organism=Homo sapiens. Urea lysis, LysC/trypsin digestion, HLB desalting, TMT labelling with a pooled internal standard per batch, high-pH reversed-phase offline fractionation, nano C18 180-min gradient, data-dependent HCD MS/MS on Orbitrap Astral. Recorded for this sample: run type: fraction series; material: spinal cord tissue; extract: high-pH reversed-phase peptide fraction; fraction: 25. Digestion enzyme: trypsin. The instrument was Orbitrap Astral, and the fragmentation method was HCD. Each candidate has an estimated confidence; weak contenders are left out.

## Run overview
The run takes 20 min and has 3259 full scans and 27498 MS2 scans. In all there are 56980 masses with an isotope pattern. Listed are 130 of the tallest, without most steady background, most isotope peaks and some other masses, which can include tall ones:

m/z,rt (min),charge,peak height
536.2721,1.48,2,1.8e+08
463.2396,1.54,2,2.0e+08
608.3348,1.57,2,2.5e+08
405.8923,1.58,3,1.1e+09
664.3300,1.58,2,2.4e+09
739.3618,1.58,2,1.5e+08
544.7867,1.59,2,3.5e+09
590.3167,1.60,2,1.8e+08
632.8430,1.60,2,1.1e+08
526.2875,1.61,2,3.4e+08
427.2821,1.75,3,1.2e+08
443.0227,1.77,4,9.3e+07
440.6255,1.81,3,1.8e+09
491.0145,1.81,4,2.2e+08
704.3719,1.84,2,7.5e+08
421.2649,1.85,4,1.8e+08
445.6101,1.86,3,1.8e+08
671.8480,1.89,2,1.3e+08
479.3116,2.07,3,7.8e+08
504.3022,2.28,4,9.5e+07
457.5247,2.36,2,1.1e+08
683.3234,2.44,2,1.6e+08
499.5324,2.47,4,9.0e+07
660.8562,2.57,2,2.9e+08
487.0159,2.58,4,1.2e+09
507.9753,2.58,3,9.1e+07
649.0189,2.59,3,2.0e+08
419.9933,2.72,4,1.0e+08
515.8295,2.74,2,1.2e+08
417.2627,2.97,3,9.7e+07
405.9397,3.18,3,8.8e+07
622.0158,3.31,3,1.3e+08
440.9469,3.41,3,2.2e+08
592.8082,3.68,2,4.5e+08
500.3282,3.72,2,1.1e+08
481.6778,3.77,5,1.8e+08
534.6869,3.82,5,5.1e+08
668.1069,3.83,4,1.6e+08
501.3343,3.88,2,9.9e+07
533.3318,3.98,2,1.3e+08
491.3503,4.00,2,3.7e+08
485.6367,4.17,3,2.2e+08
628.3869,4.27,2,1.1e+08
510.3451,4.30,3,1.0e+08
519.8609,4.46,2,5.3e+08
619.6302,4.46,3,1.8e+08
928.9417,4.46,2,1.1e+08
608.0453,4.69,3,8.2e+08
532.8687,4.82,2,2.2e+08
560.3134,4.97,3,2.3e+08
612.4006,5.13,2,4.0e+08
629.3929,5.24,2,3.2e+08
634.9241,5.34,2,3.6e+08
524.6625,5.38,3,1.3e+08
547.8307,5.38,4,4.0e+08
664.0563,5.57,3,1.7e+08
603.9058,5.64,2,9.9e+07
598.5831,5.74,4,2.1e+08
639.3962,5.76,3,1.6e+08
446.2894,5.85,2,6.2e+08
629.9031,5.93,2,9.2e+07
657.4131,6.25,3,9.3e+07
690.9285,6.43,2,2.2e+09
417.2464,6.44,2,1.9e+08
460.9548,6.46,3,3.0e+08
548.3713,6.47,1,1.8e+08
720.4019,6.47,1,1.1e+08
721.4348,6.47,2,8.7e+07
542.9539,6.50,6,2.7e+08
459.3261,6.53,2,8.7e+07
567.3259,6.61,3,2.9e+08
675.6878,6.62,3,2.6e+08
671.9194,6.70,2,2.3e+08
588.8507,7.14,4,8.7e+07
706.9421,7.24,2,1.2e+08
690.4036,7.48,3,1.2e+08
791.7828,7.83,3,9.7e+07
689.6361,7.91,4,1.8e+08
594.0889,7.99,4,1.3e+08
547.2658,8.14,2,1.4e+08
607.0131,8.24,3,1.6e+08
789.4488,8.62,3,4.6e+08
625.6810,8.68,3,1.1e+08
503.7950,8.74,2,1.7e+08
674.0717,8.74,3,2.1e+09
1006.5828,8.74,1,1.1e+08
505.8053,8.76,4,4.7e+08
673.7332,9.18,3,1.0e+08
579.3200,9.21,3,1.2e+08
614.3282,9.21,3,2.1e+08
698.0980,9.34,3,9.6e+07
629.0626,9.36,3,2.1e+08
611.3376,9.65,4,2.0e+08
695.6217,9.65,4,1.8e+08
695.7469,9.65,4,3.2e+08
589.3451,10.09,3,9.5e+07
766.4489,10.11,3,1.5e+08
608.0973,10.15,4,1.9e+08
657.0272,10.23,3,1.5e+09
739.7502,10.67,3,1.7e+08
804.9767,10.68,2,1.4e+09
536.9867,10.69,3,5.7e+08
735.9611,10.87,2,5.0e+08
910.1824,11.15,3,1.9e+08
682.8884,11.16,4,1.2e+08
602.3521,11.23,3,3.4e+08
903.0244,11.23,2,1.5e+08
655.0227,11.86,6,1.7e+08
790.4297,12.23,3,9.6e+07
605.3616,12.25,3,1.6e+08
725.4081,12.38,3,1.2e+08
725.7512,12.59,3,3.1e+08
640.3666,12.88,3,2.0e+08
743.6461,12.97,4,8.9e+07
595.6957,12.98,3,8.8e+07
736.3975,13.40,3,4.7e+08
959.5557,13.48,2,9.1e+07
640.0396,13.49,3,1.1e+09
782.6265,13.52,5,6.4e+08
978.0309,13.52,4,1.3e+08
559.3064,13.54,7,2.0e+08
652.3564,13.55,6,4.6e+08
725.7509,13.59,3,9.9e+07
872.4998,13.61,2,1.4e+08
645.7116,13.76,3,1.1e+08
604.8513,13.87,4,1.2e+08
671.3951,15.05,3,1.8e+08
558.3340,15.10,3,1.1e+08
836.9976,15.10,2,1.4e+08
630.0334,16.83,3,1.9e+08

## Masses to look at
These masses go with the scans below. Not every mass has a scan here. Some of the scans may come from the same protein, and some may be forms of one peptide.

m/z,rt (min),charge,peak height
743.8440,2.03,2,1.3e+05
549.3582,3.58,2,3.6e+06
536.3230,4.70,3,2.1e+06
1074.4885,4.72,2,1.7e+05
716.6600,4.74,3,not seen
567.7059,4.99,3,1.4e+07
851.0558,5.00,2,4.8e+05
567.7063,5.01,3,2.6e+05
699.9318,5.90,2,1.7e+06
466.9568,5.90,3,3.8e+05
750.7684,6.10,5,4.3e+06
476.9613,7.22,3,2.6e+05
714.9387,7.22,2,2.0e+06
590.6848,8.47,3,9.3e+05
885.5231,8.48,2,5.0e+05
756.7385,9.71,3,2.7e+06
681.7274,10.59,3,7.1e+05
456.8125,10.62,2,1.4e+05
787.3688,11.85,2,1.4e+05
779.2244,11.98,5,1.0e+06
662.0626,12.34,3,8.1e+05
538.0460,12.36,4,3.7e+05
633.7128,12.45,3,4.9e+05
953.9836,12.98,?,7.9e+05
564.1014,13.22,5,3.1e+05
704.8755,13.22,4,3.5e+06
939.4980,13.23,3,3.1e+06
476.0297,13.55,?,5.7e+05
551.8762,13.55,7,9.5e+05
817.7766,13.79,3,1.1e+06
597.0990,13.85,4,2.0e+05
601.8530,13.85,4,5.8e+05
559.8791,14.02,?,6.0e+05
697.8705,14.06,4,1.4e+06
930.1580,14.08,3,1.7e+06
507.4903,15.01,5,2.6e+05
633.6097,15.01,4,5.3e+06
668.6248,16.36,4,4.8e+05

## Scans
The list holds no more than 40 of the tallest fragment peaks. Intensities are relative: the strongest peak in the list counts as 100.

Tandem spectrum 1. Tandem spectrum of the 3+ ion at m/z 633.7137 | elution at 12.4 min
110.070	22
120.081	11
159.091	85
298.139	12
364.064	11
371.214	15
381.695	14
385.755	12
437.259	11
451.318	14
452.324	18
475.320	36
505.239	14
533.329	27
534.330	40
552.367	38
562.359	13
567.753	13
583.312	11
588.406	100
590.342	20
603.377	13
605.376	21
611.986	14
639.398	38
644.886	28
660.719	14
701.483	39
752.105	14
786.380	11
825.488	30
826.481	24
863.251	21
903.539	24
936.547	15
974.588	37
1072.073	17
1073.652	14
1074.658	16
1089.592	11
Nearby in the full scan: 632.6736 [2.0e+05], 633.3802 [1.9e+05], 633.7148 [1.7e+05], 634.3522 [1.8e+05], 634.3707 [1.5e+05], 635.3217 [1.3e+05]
Best match: (tmtpro)-GLILSDAVWSTK(tmtpro) as its M+1 isotope 0.99
Source protein: 1-phosphatidylinositol 3-phosphate 5-kinase (PIKFYVE, Q9Y2I7)
Marked peaks: 159.091 -> immonium W, 451.318 -> y1+, 475.320 -> b2+, 552.367 -> y2+, 588.406 -> b3+, 639.398 -> y3+, 701.483 -> b4+, 825.488 -> y4+, 903.539 -> b6+, 974.588 -> b7+, 1073.652 -> b8+, 1074.658 -> b8+ iso1

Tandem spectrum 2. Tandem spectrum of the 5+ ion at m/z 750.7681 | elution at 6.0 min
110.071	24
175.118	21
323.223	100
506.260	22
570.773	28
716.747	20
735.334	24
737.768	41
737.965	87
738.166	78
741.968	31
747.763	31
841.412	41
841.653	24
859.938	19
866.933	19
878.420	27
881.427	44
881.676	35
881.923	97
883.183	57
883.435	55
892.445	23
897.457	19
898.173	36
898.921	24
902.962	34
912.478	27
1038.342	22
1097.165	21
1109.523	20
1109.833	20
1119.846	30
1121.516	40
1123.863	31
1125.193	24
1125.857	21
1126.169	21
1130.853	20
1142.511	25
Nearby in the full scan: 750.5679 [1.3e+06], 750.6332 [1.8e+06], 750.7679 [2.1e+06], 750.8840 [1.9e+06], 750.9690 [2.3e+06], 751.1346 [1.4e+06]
Best match: no peptide assigned

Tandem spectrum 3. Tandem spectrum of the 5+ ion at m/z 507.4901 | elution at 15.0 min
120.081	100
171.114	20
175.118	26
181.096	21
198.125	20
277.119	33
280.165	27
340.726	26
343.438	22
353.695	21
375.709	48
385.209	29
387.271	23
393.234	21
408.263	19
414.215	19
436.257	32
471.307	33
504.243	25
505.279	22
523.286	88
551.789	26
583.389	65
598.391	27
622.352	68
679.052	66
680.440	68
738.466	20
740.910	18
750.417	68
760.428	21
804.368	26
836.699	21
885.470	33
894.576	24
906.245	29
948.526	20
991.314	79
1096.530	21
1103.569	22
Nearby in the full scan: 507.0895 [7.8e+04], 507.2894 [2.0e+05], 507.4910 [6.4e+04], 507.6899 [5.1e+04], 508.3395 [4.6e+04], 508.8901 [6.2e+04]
Best match: (tmtpro)-MSVQPTVSLGGFEITPPVVLR as its M+2 isotope 0.99
Source protein: Nucleophosmin (NPM1, P06748)
Marked peaks: 120.081 -> immonium F, 171.114 -> LG internal, 175.118 -> y1+, 277.119 -> FE internal, 340.726 -> y6++, 385.209 -> PTVS internal, 387.271 -> y3+, 408.263 -> a1+, 436.257 -> b1+, 505.279 -> b2-H2O+, 523.286 -> b2+, 583.389 -> y5+, 622.352 -> b3+, 680.440 -> y6+, 750.417 -> b4+, 894.576 -> y8+, 948.526 -> b6+

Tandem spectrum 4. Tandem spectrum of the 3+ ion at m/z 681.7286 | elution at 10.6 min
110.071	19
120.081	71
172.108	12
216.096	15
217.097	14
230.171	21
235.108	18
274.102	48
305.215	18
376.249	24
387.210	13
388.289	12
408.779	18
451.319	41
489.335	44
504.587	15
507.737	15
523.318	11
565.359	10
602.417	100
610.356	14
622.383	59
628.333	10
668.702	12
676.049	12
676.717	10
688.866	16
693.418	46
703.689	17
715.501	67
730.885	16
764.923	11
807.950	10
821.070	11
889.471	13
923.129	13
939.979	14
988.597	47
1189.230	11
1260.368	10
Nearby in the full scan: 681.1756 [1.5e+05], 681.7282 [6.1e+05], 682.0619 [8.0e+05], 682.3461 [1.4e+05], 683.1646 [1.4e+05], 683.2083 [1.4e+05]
Best match: (tmtpro)-ALLLTGDFSQAGNK(tmtpro) 0.99
Source protein: Large ribosomal subunit protein mL46 (MRPL46, Q9H2W6)
Marked peaks: 120.081 -> immonium F, 216.096 -> SQ internal, 217.097 -> FS-H2O internal, 235.108 -> FS internal, 274.102 -> TGD internal, 305.215 -> intact tag, 376.249 -> b1+, 451.319 -> y1+, 489.335 -> b2+, 565.359 -> y2+, 602.417 -> b3+, 622.383 -> y3+, 676.049 -> prec-NH3+++, 693.418 -> y4+, 715.501 -> b4+, 988.597 -> b7+

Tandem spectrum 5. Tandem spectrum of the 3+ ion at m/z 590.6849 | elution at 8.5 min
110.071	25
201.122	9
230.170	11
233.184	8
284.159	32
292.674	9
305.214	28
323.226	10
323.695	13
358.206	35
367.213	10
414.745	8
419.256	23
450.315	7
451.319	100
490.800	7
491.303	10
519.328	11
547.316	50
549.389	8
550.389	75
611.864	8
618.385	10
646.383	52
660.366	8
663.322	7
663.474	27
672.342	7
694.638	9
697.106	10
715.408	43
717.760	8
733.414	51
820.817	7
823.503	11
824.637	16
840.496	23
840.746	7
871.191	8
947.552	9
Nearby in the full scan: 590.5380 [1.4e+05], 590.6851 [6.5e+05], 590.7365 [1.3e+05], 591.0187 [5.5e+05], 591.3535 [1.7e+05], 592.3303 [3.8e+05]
Best match: (tmtpro)-NQVSLTC(cam)LVK(tmtpro) 0.99
Source protein: Immunoglobulin heavy constant gamma 2 (IGHG2, P01859) (or a close relative)
Marked peaks: 201.122 -> SL internal, 305.214 -> intact tag, 419.256 -> b1+, 451.319 -> y1+, 519.328 -> y6++, 547.316 -> b2+, 550.389 -> y2+, 618.385 -> a3+, 646.383 -> b3+, 663.474 -> y3+, 715.408 -> b4-H2O+, 733.414 -> b4+, 823.503 -> y4+, 947.552 -> b6+

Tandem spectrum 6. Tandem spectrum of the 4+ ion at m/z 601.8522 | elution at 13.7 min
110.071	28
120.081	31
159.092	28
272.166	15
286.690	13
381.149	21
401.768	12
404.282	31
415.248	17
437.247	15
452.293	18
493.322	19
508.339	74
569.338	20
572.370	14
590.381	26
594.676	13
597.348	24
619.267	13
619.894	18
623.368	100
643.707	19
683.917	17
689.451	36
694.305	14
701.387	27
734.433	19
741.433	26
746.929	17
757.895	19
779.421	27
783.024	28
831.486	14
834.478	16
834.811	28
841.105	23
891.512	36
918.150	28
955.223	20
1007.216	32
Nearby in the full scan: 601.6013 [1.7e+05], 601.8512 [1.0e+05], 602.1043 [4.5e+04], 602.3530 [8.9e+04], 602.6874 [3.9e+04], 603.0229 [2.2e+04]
Best match: (tmtpro)-VVSVLTVVHQDWLN(deam)GK(tmtpro) as its M+1 isotope 0.90
Source protein: Immunoglobulin heavy constant gamma 2 (IGHG2, P01859)
Marked peaks: 110.071 -> immonium H, 159.092 -> immonium W, 381.149 -> HQD internal, 404.282 -> b1+, 437.247 -> TVVH internal, 508.339 -> y2+, 572.370 -> b3-H2O+, 590.381 -> b3+, 597.348 -> prec-NH3++++, 619.894 -> b9++, 623.368 -> y3+, 683.917 -> b10++, 689.451 -> b4+, 701.387 -> y9++, 741.433 -> b11++, 834.478 -> b12++

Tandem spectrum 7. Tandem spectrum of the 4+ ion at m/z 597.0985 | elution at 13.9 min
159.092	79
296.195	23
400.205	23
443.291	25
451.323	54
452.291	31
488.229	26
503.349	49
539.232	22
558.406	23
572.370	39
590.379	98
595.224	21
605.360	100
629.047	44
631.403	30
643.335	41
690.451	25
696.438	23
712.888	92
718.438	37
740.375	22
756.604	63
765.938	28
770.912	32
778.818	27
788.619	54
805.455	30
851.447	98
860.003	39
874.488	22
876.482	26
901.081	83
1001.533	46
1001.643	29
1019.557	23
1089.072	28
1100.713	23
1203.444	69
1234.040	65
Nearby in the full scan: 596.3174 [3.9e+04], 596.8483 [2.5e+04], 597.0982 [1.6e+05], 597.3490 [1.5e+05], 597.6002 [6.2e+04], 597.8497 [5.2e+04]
Best match: (tmtpro)-VVSVLTVVHQDWLN(-nh3)GK(tmtpro) 0.40; another sequence or form 0.60
Source protein: Immunoglobulin heavy constant gamma 2 (IGHG2, P01859), if the peptide is right
Marked peaks: 159.092 -> immonium W, 451.323 -> y1+, 503.349 -> b2+, 572.370 -> b3-H2O+, 590.379 -> b3+, 605.360 -> y3+, 718.438 -> y4+, 1001.533 -> y6-H2O+, 1019.557 -> y6+

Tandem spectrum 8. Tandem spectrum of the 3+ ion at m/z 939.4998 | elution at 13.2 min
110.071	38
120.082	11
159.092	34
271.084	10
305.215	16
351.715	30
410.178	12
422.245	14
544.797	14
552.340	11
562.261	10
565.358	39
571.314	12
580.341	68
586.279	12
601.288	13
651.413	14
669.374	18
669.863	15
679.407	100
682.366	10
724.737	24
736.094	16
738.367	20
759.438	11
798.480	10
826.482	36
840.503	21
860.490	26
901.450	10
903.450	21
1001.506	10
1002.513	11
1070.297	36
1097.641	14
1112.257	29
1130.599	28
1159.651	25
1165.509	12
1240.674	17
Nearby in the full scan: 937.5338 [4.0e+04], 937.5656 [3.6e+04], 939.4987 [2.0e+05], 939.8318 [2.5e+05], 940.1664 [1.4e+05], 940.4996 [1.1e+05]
Best match: (tmtpro)-FGAVFLWDSGSSVGEITGHNK(tmtpro) 0.90
Source protein: WD repeat-containing protein 1 (WDR1, O75083)
Marked peaks: 110.071 -> immonium H, 120.082 -> immonium F, 159.092 -> immonium W, 305.215 -> intact tag, 351.715 -> y3++, 410.178 -> TGHN internal, 552.340 -> a3+, 565.358 -> y2+, 571.314 -> y8-H2O++, 580.341 -> b3+, 651.413 -> a4+, 679.407 -> b4+, 759.438 -> y4+, 798.480 -> a5+, 826.482 -> b5+, 860.490 -> y5+, 1159.651 -> y8+, 1240.674 -> b8+

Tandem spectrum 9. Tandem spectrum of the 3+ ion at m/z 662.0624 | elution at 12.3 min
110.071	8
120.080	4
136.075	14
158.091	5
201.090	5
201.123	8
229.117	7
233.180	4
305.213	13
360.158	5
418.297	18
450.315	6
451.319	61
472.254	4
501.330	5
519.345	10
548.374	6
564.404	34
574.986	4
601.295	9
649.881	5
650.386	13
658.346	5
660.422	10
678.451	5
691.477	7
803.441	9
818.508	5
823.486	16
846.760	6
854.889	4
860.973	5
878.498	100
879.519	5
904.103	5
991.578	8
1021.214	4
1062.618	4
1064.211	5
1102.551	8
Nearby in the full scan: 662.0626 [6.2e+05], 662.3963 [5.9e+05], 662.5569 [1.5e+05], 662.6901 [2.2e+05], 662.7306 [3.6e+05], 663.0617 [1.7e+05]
Best match: (tmtpro)-LTMLDIASNR(cit)IK(tmtpro) 0.90; (tmtpro)-LTMLDIASN(deam)RIK(tmtpro) 0.10
Source protein: Protein phosphatase 1 regulatory subunit 7 (PPP1R7, Q15435)
Marked peaks for the first candidate: 201.123 -> LD-CO internal, 229.117 -> LD internal, 305.213 -> intact tag, 360.158 -> MLD internal, 418.297 -> b1+, 451.319 -> y1+, 472.254 -> SNR(cit)I internal, 501.330 -> b2-H2O+, 519.345 -> b2+, 564.404 -> y2+, 650.386 -> b3+, 818.508 -> y4-NH3+, 878.498 -> b5+, 991.578 -> b6+, 1062.618 -> b7+

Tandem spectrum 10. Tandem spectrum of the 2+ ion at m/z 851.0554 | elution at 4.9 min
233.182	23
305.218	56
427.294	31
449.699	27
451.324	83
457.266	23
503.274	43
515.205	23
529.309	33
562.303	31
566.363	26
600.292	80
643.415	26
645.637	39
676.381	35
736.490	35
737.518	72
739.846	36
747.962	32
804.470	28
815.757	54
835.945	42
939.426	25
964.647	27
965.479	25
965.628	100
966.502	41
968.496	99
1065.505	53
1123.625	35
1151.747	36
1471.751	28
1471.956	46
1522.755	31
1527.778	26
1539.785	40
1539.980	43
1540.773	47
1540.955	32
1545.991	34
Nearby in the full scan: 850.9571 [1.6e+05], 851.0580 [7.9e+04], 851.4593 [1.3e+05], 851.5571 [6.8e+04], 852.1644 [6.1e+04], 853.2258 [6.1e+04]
Best match: (tmtpro)-K(tmtpro)LDVSVK(tmtpro) 0.90
Source protein: Extended synaptotagmin-1 (ESYT1, Q9BSJ8)
Marked peaks: 305.218 -> intact tag, 451.324 -> y1+, 736.490 -> y4+, 737.518 -> b1+, 965.628 -> b3+, 1151.747 -> b5+

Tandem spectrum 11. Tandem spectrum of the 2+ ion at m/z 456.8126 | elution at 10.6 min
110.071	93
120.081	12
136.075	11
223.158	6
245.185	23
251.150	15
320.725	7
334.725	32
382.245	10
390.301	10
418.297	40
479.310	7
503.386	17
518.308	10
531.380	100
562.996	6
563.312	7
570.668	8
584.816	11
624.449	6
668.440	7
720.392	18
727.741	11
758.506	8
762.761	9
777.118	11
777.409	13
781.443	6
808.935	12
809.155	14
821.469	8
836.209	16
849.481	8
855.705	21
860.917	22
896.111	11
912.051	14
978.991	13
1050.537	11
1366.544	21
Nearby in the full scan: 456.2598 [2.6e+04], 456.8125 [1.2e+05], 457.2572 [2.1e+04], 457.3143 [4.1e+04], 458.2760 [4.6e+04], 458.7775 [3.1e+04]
Best match: unknown

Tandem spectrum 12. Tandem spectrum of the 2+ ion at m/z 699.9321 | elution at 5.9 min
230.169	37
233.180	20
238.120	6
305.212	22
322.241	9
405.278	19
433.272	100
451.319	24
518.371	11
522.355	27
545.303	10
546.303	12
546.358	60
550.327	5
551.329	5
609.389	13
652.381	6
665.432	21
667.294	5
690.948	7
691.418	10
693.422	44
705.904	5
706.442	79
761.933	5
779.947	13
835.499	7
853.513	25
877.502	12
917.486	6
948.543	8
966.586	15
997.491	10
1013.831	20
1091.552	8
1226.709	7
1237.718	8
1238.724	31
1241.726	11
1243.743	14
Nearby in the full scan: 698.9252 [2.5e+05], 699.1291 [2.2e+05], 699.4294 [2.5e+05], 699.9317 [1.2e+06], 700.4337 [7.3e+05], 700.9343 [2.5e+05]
Best match: (tmtpro)-QIFPSAK(tmtpro) 0.99
Source protein: Glutamate receptor ionotropic, delta-1 (GRID1, Q9ULK0)
Marked peaks: 305.212 -> intact tag, 405.278 -> a1+, 433.272 -> b1+, 451.319 -> y1+, 522.355 -> y2+, 546.358 -> b2+, 609.389 -> y3+, 665.432 -> a3+, 691.418 -> prec-NH3++, 693.422 -> b3+, 706.442 -> y4+, 835.499 -> y5-H2O+, 853.513 -> y5+, 877.502 -> b5+, 948.543 -> b6+, 966.586 -> y6+

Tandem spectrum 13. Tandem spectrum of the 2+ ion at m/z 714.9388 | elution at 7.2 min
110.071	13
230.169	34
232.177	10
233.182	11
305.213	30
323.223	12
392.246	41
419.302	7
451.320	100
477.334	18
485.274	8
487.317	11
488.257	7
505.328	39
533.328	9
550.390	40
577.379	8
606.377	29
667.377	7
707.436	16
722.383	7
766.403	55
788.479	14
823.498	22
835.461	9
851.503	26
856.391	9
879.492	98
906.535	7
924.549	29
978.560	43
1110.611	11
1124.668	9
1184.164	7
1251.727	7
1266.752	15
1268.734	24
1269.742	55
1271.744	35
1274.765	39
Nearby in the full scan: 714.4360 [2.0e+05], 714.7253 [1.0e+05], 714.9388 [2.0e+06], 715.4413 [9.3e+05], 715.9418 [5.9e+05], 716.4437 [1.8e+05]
Relative to scan 5, the neutral mass is about 341.17 Da lighter. The peaks in common include that scan's y1+, y2+ and y4+. Moved by the same mass: that scan's b4+ to 392.246 (b1+ here), b6+ to 606.377 (b3+ here).
Best match: (tmtpro)-SLTC(cam)LVK(tmtpro) 0.99
Source protein: Immunoglobulin heavy constant gamma 2 (IGHG2, P01859) (or a close relative)
Marked peaks: 305.213 -> intact tag, 392.246 -> b1+, 451.320 -> y1+, 477.334 -> a2+, 487.317 -> b2-H2O+, 488.257 -> LTC(cam)L internal, 505.328 -> b2+, 550.390 -> y2+, 606.377 -> b3+, 766.403 -> b4+, 823.498 -> y4+, 879.492 -> b5+, 906.535 -> y5-H2O+, 924.549 -> y5+, 978.560 -> b6+

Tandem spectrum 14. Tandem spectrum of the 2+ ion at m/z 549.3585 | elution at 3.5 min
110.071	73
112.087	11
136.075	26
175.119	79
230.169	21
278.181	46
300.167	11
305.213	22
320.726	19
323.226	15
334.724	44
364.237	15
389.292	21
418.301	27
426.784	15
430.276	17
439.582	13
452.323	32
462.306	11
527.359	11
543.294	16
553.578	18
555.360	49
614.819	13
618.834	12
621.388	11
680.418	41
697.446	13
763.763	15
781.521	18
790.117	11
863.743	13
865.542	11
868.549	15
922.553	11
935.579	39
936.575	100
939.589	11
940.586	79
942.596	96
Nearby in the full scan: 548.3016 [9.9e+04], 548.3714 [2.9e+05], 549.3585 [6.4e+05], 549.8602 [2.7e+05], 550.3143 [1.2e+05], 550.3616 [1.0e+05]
Best match: (tmtpro)-IHLLAAR 0.99
Source protein: Extended synaptotagmin-1 (ESYT1, Q9BSJ8)
Marked peaks: 110.071 -> immonium H, 112.087 -> immonium R-NH3, 175.119 -> y1+, 300.167 -> y3-NH3+, 305.213 -> intact tag, 364.237 -> HLL internal, 418.301 -> b1+, 426.784 -> b5++, 430.276 -> y4+, 462.306 -> b6++, 527.359 -> a2+, 555.360 -> b2+, 680.418 -> y6+, 781.521 -> b4+

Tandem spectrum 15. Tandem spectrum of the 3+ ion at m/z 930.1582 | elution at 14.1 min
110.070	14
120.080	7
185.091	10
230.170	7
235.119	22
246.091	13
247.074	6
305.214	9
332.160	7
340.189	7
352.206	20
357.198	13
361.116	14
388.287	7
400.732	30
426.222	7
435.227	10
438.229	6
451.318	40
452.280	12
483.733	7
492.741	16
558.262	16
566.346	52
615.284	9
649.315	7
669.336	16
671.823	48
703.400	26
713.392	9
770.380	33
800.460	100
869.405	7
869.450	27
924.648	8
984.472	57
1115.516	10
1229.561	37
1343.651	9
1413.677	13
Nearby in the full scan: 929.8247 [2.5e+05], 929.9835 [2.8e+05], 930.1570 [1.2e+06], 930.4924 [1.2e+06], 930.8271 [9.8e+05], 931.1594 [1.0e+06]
Best match: (tmtpro)-FGC(cam)TVDMNIALTTFIPHDK(tmtpro) 0.99
Source protein: Glycogen debranching enzyme (AGL, P35573)
Marked peaks: 110.070 -> immonium H, 120.080 -> immonium F, 235.119 -> PH internal, 246.091 -> MN internal, 247.074 -> DM internal, 305.214 -> intact tag, 352.206 -> y3++, 361.116 -> DMN internal, 400.732 -> y4++, 451.318 -> y1+, 452.280 -> b1+, 566.346 -> y2+, 669.336 -> b3+, 703.400 -> y3+, 770.380 -> b4+, 800.460 -> y4+, 869.450 -> b5+, 984.472 -> b6+, 1115.516 -> b7+, 1229.561 -> b8+, 1413.677 -> b10+

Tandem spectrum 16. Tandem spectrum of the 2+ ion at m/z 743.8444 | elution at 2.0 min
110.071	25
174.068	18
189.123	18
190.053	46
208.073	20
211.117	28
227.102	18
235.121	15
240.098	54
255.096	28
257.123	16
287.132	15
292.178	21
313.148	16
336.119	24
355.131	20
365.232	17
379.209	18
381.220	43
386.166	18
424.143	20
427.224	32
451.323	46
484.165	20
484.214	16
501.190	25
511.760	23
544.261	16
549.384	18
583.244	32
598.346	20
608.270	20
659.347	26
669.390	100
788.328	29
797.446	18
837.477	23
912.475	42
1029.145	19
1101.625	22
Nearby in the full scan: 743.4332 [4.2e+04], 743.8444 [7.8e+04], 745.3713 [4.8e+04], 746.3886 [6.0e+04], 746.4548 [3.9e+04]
Best match: (ac)-M(ox)EQQDQSMK(tmtpro) 0.99
Source protein: Solute carrier family 2, facilitated glucose transporter member 5 (SLC2A5, P22732)
Marked peaks: 190.053 -> b1+, 255.096 -> b2-CH4SO+, 386.166 -> EQQ internal, 451.323 -> y1+, 501.190 -> EQQD internal, 511.760 -> y6-H2O++, 669.390 -> y3+, 797.446 -> y4+, 912.475 -> y5+

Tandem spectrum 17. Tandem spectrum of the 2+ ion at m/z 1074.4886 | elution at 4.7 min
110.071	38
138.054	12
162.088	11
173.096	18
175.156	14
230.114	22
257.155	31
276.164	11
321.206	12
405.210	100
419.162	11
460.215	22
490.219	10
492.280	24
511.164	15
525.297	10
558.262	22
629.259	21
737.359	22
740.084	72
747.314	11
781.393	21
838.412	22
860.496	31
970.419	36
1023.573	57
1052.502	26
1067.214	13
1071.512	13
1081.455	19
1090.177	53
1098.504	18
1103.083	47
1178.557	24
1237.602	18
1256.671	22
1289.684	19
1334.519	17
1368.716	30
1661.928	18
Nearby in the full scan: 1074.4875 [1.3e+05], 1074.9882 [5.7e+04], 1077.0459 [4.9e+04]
Best match: (tmtpro)-ESSETPDQFMTADETR 0.90
Source protein: CD44 antigen (CD44, P16070)
Marked peaks: 276.164 -> y2+, 405.210 -> y3+, 419.162 -> MTAD internal, 737.359 -> b4+, 838.412 -> b5+, 970.419 -> y8+, 1081.455 -> y9-NH3+, 1098.504 -> y9+, 1178.557 -> b8+

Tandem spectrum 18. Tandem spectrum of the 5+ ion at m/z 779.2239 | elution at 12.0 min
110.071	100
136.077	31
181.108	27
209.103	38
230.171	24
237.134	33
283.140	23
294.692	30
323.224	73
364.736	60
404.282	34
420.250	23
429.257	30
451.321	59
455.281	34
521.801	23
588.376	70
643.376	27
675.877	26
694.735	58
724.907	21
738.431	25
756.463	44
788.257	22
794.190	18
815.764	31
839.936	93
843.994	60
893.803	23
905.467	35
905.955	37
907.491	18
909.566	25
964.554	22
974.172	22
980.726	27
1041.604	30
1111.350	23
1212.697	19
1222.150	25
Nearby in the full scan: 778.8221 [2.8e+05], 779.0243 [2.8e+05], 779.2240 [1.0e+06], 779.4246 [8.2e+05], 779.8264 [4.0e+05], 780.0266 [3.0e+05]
Best match: unidentified

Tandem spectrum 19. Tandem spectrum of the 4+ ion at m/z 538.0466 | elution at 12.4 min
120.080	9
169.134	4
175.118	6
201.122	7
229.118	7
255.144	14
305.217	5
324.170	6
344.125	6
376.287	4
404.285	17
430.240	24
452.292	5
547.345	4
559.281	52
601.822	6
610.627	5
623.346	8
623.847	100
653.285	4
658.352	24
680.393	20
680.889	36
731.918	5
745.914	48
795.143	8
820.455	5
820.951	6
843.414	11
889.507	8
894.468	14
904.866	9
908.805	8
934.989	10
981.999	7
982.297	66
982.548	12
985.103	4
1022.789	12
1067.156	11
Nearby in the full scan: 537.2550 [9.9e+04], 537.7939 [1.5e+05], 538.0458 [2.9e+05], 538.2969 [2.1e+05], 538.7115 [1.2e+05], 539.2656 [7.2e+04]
Best match: (tmtpro)-VPVFRPMDLMVEASPR as its M+1 isotope 0.99
Source protein: Serine/threonine-protein phosphatase 2A 55 kDa regulatory subunit B alpha isoform (PPP2R2A, P63151)
Marked peaks: 120.080 -> immonium F, 175.118 -> y1+, 201.122 -> DL-CO internal, 229.118 -> DL internal, 255.144 -> y2-NH3+, 305.217 -> intact tag, 344.125 -> PMD internal, 376.287 -> a1+, 404.285 -> b1+, 430.240 -> y4+, 452.292 -> b5++, 559.281 -> y5+, 623.847 -> b8++, 658.352 -> y6+, 680.393 -> b9++, 680.889 -> b9++ iso1, 745.914 -> b10++

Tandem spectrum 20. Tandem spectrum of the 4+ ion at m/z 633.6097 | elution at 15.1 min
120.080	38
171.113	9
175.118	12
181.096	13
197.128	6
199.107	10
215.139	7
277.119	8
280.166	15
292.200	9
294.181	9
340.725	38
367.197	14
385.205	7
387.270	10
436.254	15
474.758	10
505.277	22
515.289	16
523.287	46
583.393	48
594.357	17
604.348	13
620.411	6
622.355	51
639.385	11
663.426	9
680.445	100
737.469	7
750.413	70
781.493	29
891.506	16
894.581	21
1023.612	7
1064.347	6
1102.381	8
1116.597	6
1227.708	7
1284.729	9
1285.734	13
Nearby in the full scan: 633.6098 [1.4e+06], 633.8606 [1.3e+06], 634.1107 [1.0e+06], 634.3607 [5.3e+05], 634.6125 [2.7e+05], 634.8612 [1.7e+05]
Best match: (tmtpro)-MSVQPTVSLGGFEITPPVVLR 0.99
Source protein: Nucleophosmin (NPM1, P06748)
Marked peaks: 120.080 -> immonium F, 171.113 -> LG internal, 175.118 -> y1+, 181.096 -> PT-H2O internal, 197.128 -> PV internal, 199.107 -> PT internal, 215.139 -> IT internal, 277.119 -> FE internal, 292.200 -> y5++, 294.181 -> PPV internal, 340.725 -> y6++, 385.205 -> PTVS internal, 387.270 -> y3+, 436.254 -> b1+, 505.277 -> b2-H2O+, 523.287 -> b2+, 583.393 -> y5+, 594.357 -> a3+, 604.348 -> b3-H2O+, 622.355 -> b3+, 663.426 -> y6-NH3+, 680.445 -> y6+, 750.413 -> b4+, 781.493 -> y7+, 891.506 -> y17++, 894.581 -> y8+, 1023.612 -> y9+, 1116.597 -> b8-H2O+, 1227.708 -> y11+, 1284.729 -> y12+, 1285.734 -> y12+ iso1

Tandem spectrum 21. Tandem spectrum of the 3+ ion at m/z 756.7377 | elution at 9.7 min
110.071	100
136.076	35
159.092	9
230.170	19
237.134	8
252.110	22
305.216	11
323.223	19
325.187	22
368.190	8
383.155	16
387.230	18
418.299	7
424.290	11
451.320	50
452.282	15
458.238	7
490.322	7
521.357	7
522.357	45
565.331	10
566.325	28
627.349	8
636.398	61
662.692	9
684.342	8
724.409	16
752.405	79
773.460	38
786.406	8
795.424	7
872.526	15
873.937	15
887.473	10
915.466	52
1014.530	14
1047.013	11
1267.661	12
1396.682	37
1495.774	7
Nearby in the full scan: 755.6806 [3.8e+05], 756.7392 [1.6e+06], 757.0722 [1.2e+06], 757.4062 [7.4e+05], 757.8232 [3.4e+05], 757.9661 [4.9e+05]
Best match: (tmtpro)-FNWYVD(-h2o)GVEVHNAK(tmtpro) 0.65; (tmtpro)-FNWYVDGVE(-h2o)VHNAK(tmtpro) 0.20; another sequence or form 0.15
Source protein: Immunoglobulin heavy constant gamma 2 (IGHG2, P01859) (or a close relative)
Marked peaks for the first candidate: 110.071 -> immonium H, 136.076 -> immonium Y, 159.092 -> immonium W, 237.134 -> VH internal, 252.110 -> HN internal, 305.216 -> intact tag, 383.155 -> D(-h2o)GVE internal, 387.230 -> y4++, 424.290 -> a1+, 451.320 -> y1+, 452.282 -> b1+, 522.357 -> y2+, 566.325 -> b2+, 636.398 -> y3+, 724.409 -> a3+, 752.405 -> b3+, 773.460 -> y4+, 872.526 -> y5+, 873.937 -> b12++, 887.473 -> a4+, 915.466 -> b4+, 1014.530 -> b5+, 1396.682 -> b9+

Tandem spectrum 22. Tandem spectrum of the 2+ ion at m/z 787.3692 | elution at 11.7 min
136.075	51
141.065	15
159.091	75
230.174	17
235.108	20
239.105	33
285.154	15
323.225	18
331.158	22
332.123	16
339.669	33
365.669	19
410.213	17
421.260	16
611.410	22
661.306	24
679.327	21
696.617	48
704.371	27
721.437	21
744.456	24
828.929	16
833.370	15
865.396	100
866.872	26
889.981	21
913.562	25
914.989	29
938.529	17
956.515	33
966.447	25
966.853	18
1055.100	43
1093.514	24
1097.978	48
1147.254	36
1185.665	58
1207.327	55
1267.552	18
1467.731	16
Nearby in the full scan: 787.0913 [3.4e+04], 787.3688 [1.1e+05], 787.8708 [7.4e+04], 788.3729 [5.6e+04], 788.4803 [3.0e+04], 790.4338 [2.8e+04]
Best match: (tmtpro)-DDGSWEVIEGY 0.40; another sequence or form 0.60
Source protein: Glutamate dehydrogenase 2, mitochondrial (GLUD2, P49448) (or a close relative), if the peptide is right
Marked peaks: 136.075 -> immonium Y, 159.091 -> immonium W, 239.105 -> y2+, 661.306 -> b4-H2O+, 679.327 -> b4+, 865.396 -> b5+, 1093.514 -> b7+

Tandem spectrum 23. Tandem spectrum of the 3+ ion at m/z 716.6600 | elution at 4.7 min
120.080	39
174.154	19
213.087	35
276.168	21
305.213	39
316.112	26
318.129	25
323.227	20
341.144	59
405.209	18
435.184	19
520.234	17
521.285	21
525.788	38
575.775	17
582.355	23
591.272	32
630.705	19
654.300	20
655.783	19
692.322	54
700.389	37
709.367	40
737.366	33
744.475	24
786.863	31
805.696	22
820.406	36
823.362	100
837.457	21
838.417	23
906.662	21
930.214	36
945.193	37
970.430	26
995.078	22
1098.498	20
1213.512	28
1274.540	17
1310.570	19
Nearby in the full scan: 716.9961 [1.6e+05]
The same neutral mass as scan 17, in a different charge state and at about the same time. The peaks in common include scan 17's b4+, b5+, y2+, y3+, y8+ and y9+.
Best match: (tmtpro)-ESSETPDQFMTADETR 0.99
Source protein: CD44 antigen (CD44, P16070)
Marked peaks: 120.080 -> immonium F, 213.087 -> PD internal, 276.168 -> y2+, 305.213 -> intact tag, 316.112 -> ADE internal, 318.129 -> SET internal, 341.144 -> PDQ internal, 405.209 -> y3+, 520.234 -> y4+, 521.285 -> b2+, 591.272 -> y5+, 655.783 -> y11++, 692.322 -> y6+, 709.367 -> a4+, 737.366 -> b4+, 820.406 -> b5-H2O+, 823.362 -> y7+, 838.417 -> b5+, 970.430 -> y8+, 1098.498 -> y9+, 1213.512 -> y10+, 1310.570 -> y11+

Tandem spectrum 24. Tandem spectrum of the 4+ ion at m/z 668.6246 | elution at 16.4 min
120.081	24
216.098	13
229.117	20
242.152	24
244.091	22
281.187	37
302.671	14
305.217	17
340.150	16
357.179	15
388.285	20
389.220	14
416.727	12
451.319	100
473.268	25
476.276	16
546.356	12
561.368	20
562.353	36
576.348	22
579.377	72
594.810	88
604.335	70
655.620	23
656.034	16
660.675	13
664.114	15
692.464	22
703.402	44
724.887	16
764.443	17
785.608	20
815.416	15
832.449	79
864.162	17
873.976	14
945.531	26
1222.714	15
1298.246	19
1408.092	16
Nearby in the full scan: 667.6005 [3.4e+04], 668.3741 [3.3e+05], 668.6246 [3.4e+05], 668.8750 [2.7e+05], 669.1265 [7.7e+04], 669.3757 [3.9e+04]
Best match: (tmtpro)-NGQVELNEFLQLMSAIQK(tmtpro) as its M+1 isotope 0.99
Source protein: Glycerol-3-phosphate dehydrogenase, mitochondrial (GPD2, P43304)
Marked peaks: 120.081 -> immonium F, 216.098 -> NE-CO internal, 229.117 -> VE internal, 244.091 -> NE internal, 389.220 -> FLQ internal, 451.319 -> y1+, 476.276 -> b2+, 561.368 -> y2-H2O+, 562.353 -> y2-NH3+, 576.348 -> a3+, 579.377 -> y2+, 604.335 -> b3+, 664.114 -> prec-NH3++++, 692.464 -> y3+, 703.402 -> b4+, 815.416 -> b5-NH3+, 832.449 -> b5+, 945.531 -> b6+, 1222.714 -> y8+

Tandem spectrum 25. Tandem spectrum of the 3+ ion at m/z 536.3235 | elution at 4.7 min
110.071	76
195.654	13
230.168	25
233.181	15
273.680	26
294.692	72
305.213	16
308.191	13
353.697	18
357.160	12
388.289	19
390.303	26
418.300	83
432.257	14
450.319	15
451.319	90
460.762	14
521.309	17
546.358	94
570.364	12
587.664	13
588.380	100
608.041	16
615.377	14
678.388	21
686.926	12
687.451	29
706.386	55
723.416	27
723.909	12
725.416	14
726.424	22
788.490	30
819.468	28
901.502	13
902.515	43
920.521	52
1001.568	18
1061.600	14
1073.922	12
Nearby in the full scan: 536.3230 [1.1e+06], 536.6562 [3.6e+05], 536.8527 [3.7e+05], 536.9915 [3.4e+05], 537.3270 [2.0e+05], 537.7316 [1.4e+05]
Best match: (tmtpro)-IQC(cam)LTVHK(tmtpro) 0.99
Source protein: WD repeat-containing protein 1 (WDR1, O75083)
Marked peaks: 110.071 -> immonium H, 294.692 -> y2++, 305.213 -> intact tag, 390.303 -> a1+, 418.300 -> b1+, 451.319 -> y1+, 546.358 -> b2+, 570.364 -> y2-H2O+, 588.380 -> y2+, 678.388 -> a3+, 687.451 -> y3+, 706.386 -> b3+, 788.490 -> y4+, 819.468 -> b4+, 902.515 -> b5-H2O+, 920.521 -> b5+, 1001.568 -> b6-H2O+, 1061.600 -> y6+

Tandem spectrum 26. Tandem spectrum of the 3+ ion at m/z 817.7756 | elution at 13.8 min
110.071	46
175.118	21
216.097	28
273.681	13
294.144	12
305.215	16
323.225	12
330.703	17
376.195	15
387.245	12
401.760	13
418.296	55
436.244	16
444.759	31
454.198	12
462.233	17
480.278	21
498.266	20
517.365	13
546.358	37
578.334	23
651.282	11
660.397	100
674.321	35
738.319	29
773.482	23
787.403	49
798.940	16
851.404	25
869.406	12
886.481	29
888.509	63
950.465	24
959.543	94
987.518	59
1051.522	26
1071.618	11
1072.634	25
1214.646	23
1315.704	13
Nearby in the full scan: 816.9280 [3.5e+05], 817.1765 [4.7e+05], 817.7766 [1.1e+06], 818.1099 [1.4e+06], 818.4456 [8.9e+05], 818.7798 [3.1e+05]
Best match: (tmtpro)-LQNLDALTNLTVLSM(ox)QSNR 0.99
Source protein: Protein phosphatase 1 regulatory subunit 7 (PPP1R7, Q15435)
Marked peaks: 175.118 -> y1+, 216.097 -> TN internal, 305.215 -> intact tag, 376.195 -> y3+, 418.296 -> b1+, 546.358 -> b2+, 651.282 -> y5+, 660.397 -> b3+, 674.321 -> y6-CH4SO+, 738.319 -> y6+, 773.482 -> b4+, 787.403 -> y7-CH4SO+, 851.404 -> y7+, 888.509 -> b5+, 950.465 -> y8+, 959.543 -> b6+, 987.518 -> y9-CH4SO+, 1051.522 -> y9+, 1072.634 -> b7+, 1214.646 -> y11-CH4SO+

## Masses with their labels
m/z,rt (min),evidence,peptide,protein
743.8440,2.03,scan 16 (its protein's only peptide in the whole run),(ac)-M(ox)EQQDQSMK(tmtpro),SLC2A5 (rests on one peptide)
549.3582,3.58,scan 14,(tmtpro)-IHLLAAR,ESYT1
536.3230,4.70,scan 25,(tmtpro)-IQC(cam)LTVHK(tmtpro),WDR1
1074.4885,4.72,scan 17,(tmtpro)-ESSETPDQFMTADETR,CD44
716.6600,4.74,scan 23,(tmtpro)-ESSETPDQFMTADETR,CD44
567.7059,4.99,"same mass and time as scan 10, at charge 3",(tmtpro)-K(tmtpro)LDVSVK(tmtpro),ESYT1
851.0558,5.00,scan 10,(tmtpro)-K(tmtpro)LDVSVK(tmtpro),ESYT1
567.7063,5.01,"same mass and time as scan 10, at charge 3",(tmtpro)-K(tmtpro)LDVSVK(tmtpro),ESYT1
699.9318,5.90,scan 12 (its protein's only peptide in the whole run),(tmtpro)-QIFPSAK(tmtpro),GRID1 (rests on one peptide)
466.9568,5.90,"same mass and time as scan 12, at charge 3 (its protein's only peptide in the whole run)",(tmtpro)-QIFPSAK(tmtpro),GRID1 (rests on one peptide)
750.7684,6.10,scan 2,not assigned,-
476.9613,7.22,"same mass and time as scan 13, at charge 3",(tmtpro)-SLTC(cam)LVK(tmtpro),IGHG2 (or a close relative)
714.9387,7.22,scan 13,(tmtpro)-SLTC(cam)LVK(tmtpro),IGHG2 (or a close relative)
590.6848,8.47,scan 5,(tmtpro)-NQVSLTC(cam)LVK(tmtpro),IGHG2 (or a close relative)
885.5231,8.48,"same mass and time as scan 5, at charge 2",(tmtpro)-NQVSLTC(cam)LVK(tmtpro),IGHG2 (or a close relative)
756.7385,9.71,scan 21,(tmtpro)-FNWYVD(-h2o)GVEVHNAK(tmtpro) (site uncertain),IGHG2 (or a close relative)
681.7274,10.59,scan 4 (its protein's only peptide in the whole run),(tmtpro)-ALLLTGDFSQAGNK(tmtpro),MRPL46 (rests on one peptide)
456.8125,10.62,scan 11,not assigned,-
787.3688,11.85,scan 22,(tmtpro)-DDGSWEVIEGY (only a guess),"GLUD2 (or a close relative), if the peptide is right"
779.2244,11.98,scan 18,not assigned,-
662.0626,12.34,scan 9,(tmtpro)-LTMLDIASNR(cit)IK(tmtpro) (site uncertain),PPP1R7
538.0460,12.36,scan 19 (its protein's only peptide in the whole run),(tmtpro)-VPVFRPMDLMVEASPR as its M+1 isotope,PPP2R2A (rests on one peptide)
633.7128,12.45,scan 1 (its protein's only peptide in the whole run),(tmtpro)-GLILSDAVWSTK(tmtpro) as its M+1 isotope,PIKFYVE (rests on one peptide)
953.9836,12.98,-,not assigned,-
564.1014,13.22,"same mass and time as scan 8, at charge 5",(tmtpro)-FGAVFLWDSGSSVGEITGHNK(tmtpro),WDR1
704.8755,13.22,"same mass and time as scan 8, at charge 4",(tmtpro)-FGAVFLWDSGSSVGEITGHNK(tmtpro),WDR1
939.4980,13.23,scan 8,(tmtpro)-FGAVFLWDSGSSVGEITGHNK(tmtpro),WDR1
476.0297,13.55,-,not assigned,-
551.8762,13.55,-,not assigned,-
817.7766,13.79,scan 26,(tmtpro)-LQNLDALTNLTVLSM(ox)QSNR,PPP1R7
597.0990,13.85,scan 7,(tmtpro)-VVSVLTVVHQDWLN(-nh3)GK(tmtpro) (only a guess),"IGHG2, if the peptide is right"
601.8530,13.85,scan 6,(tmtpro)-VVSVLTVVHQDWLN(deam)GK(tmtpro) as its M+1 isotope,IGHG2
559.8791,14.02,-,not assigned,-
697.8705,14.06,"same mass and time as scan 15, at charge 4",(tmtpro)-FGC(cam)TVDMNIALTTFIPHDK(tmtpro),AGL
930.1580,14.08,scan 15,(tmtpro)-FGC(cam)TVDMNIALTTFIPHDK(tmtpro),AGL
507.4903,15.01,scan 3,(tmtpro)-MSVQPTVSLGGFEITPPVVLR as its M+2 isotope,NPM1
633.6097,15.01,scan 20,(tmtpro)-MSVQPTVSLGGFEITPPVVLR,NPM1
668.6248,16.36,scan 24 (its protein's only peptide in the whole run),(tmtpro)-NGQVELNEFLQLMSAIQK(tmtpro) as its M+1 isotope,GPD2 (rests on one peptide)

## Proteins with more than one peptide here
- Scans 5, 6, 13 and 21: 4 peptides of Immunoglobulin heavy constant gamma 2 (IGHG2, P01859). These scans cover residues 154-167, 181-196 and 240-249 of its 395 residues. 3 of the peptides could also come from a close relative. Scan 7 may belong here too.
- Scans 8 and 25: 2 peptides of WD repeat-containing protein 1 (WDR1, O75083). These scans cover residues 127-147 and 323-330 of its 606 residues.
- Scans 9 and 26: 2 peptides of Protein phosphatase 1 regulatory subunit 7 (PPP1R7, Q15435). These scans cover residues 223-241 and 276-287 of its 360 residues.
- Scans 10 and 14: 2 peptides of Extended synaptotagmin-1 (ESYT1, Q9BSJ8). These scans cover residues 333-339 and 1054-1060 of its 1104 residues.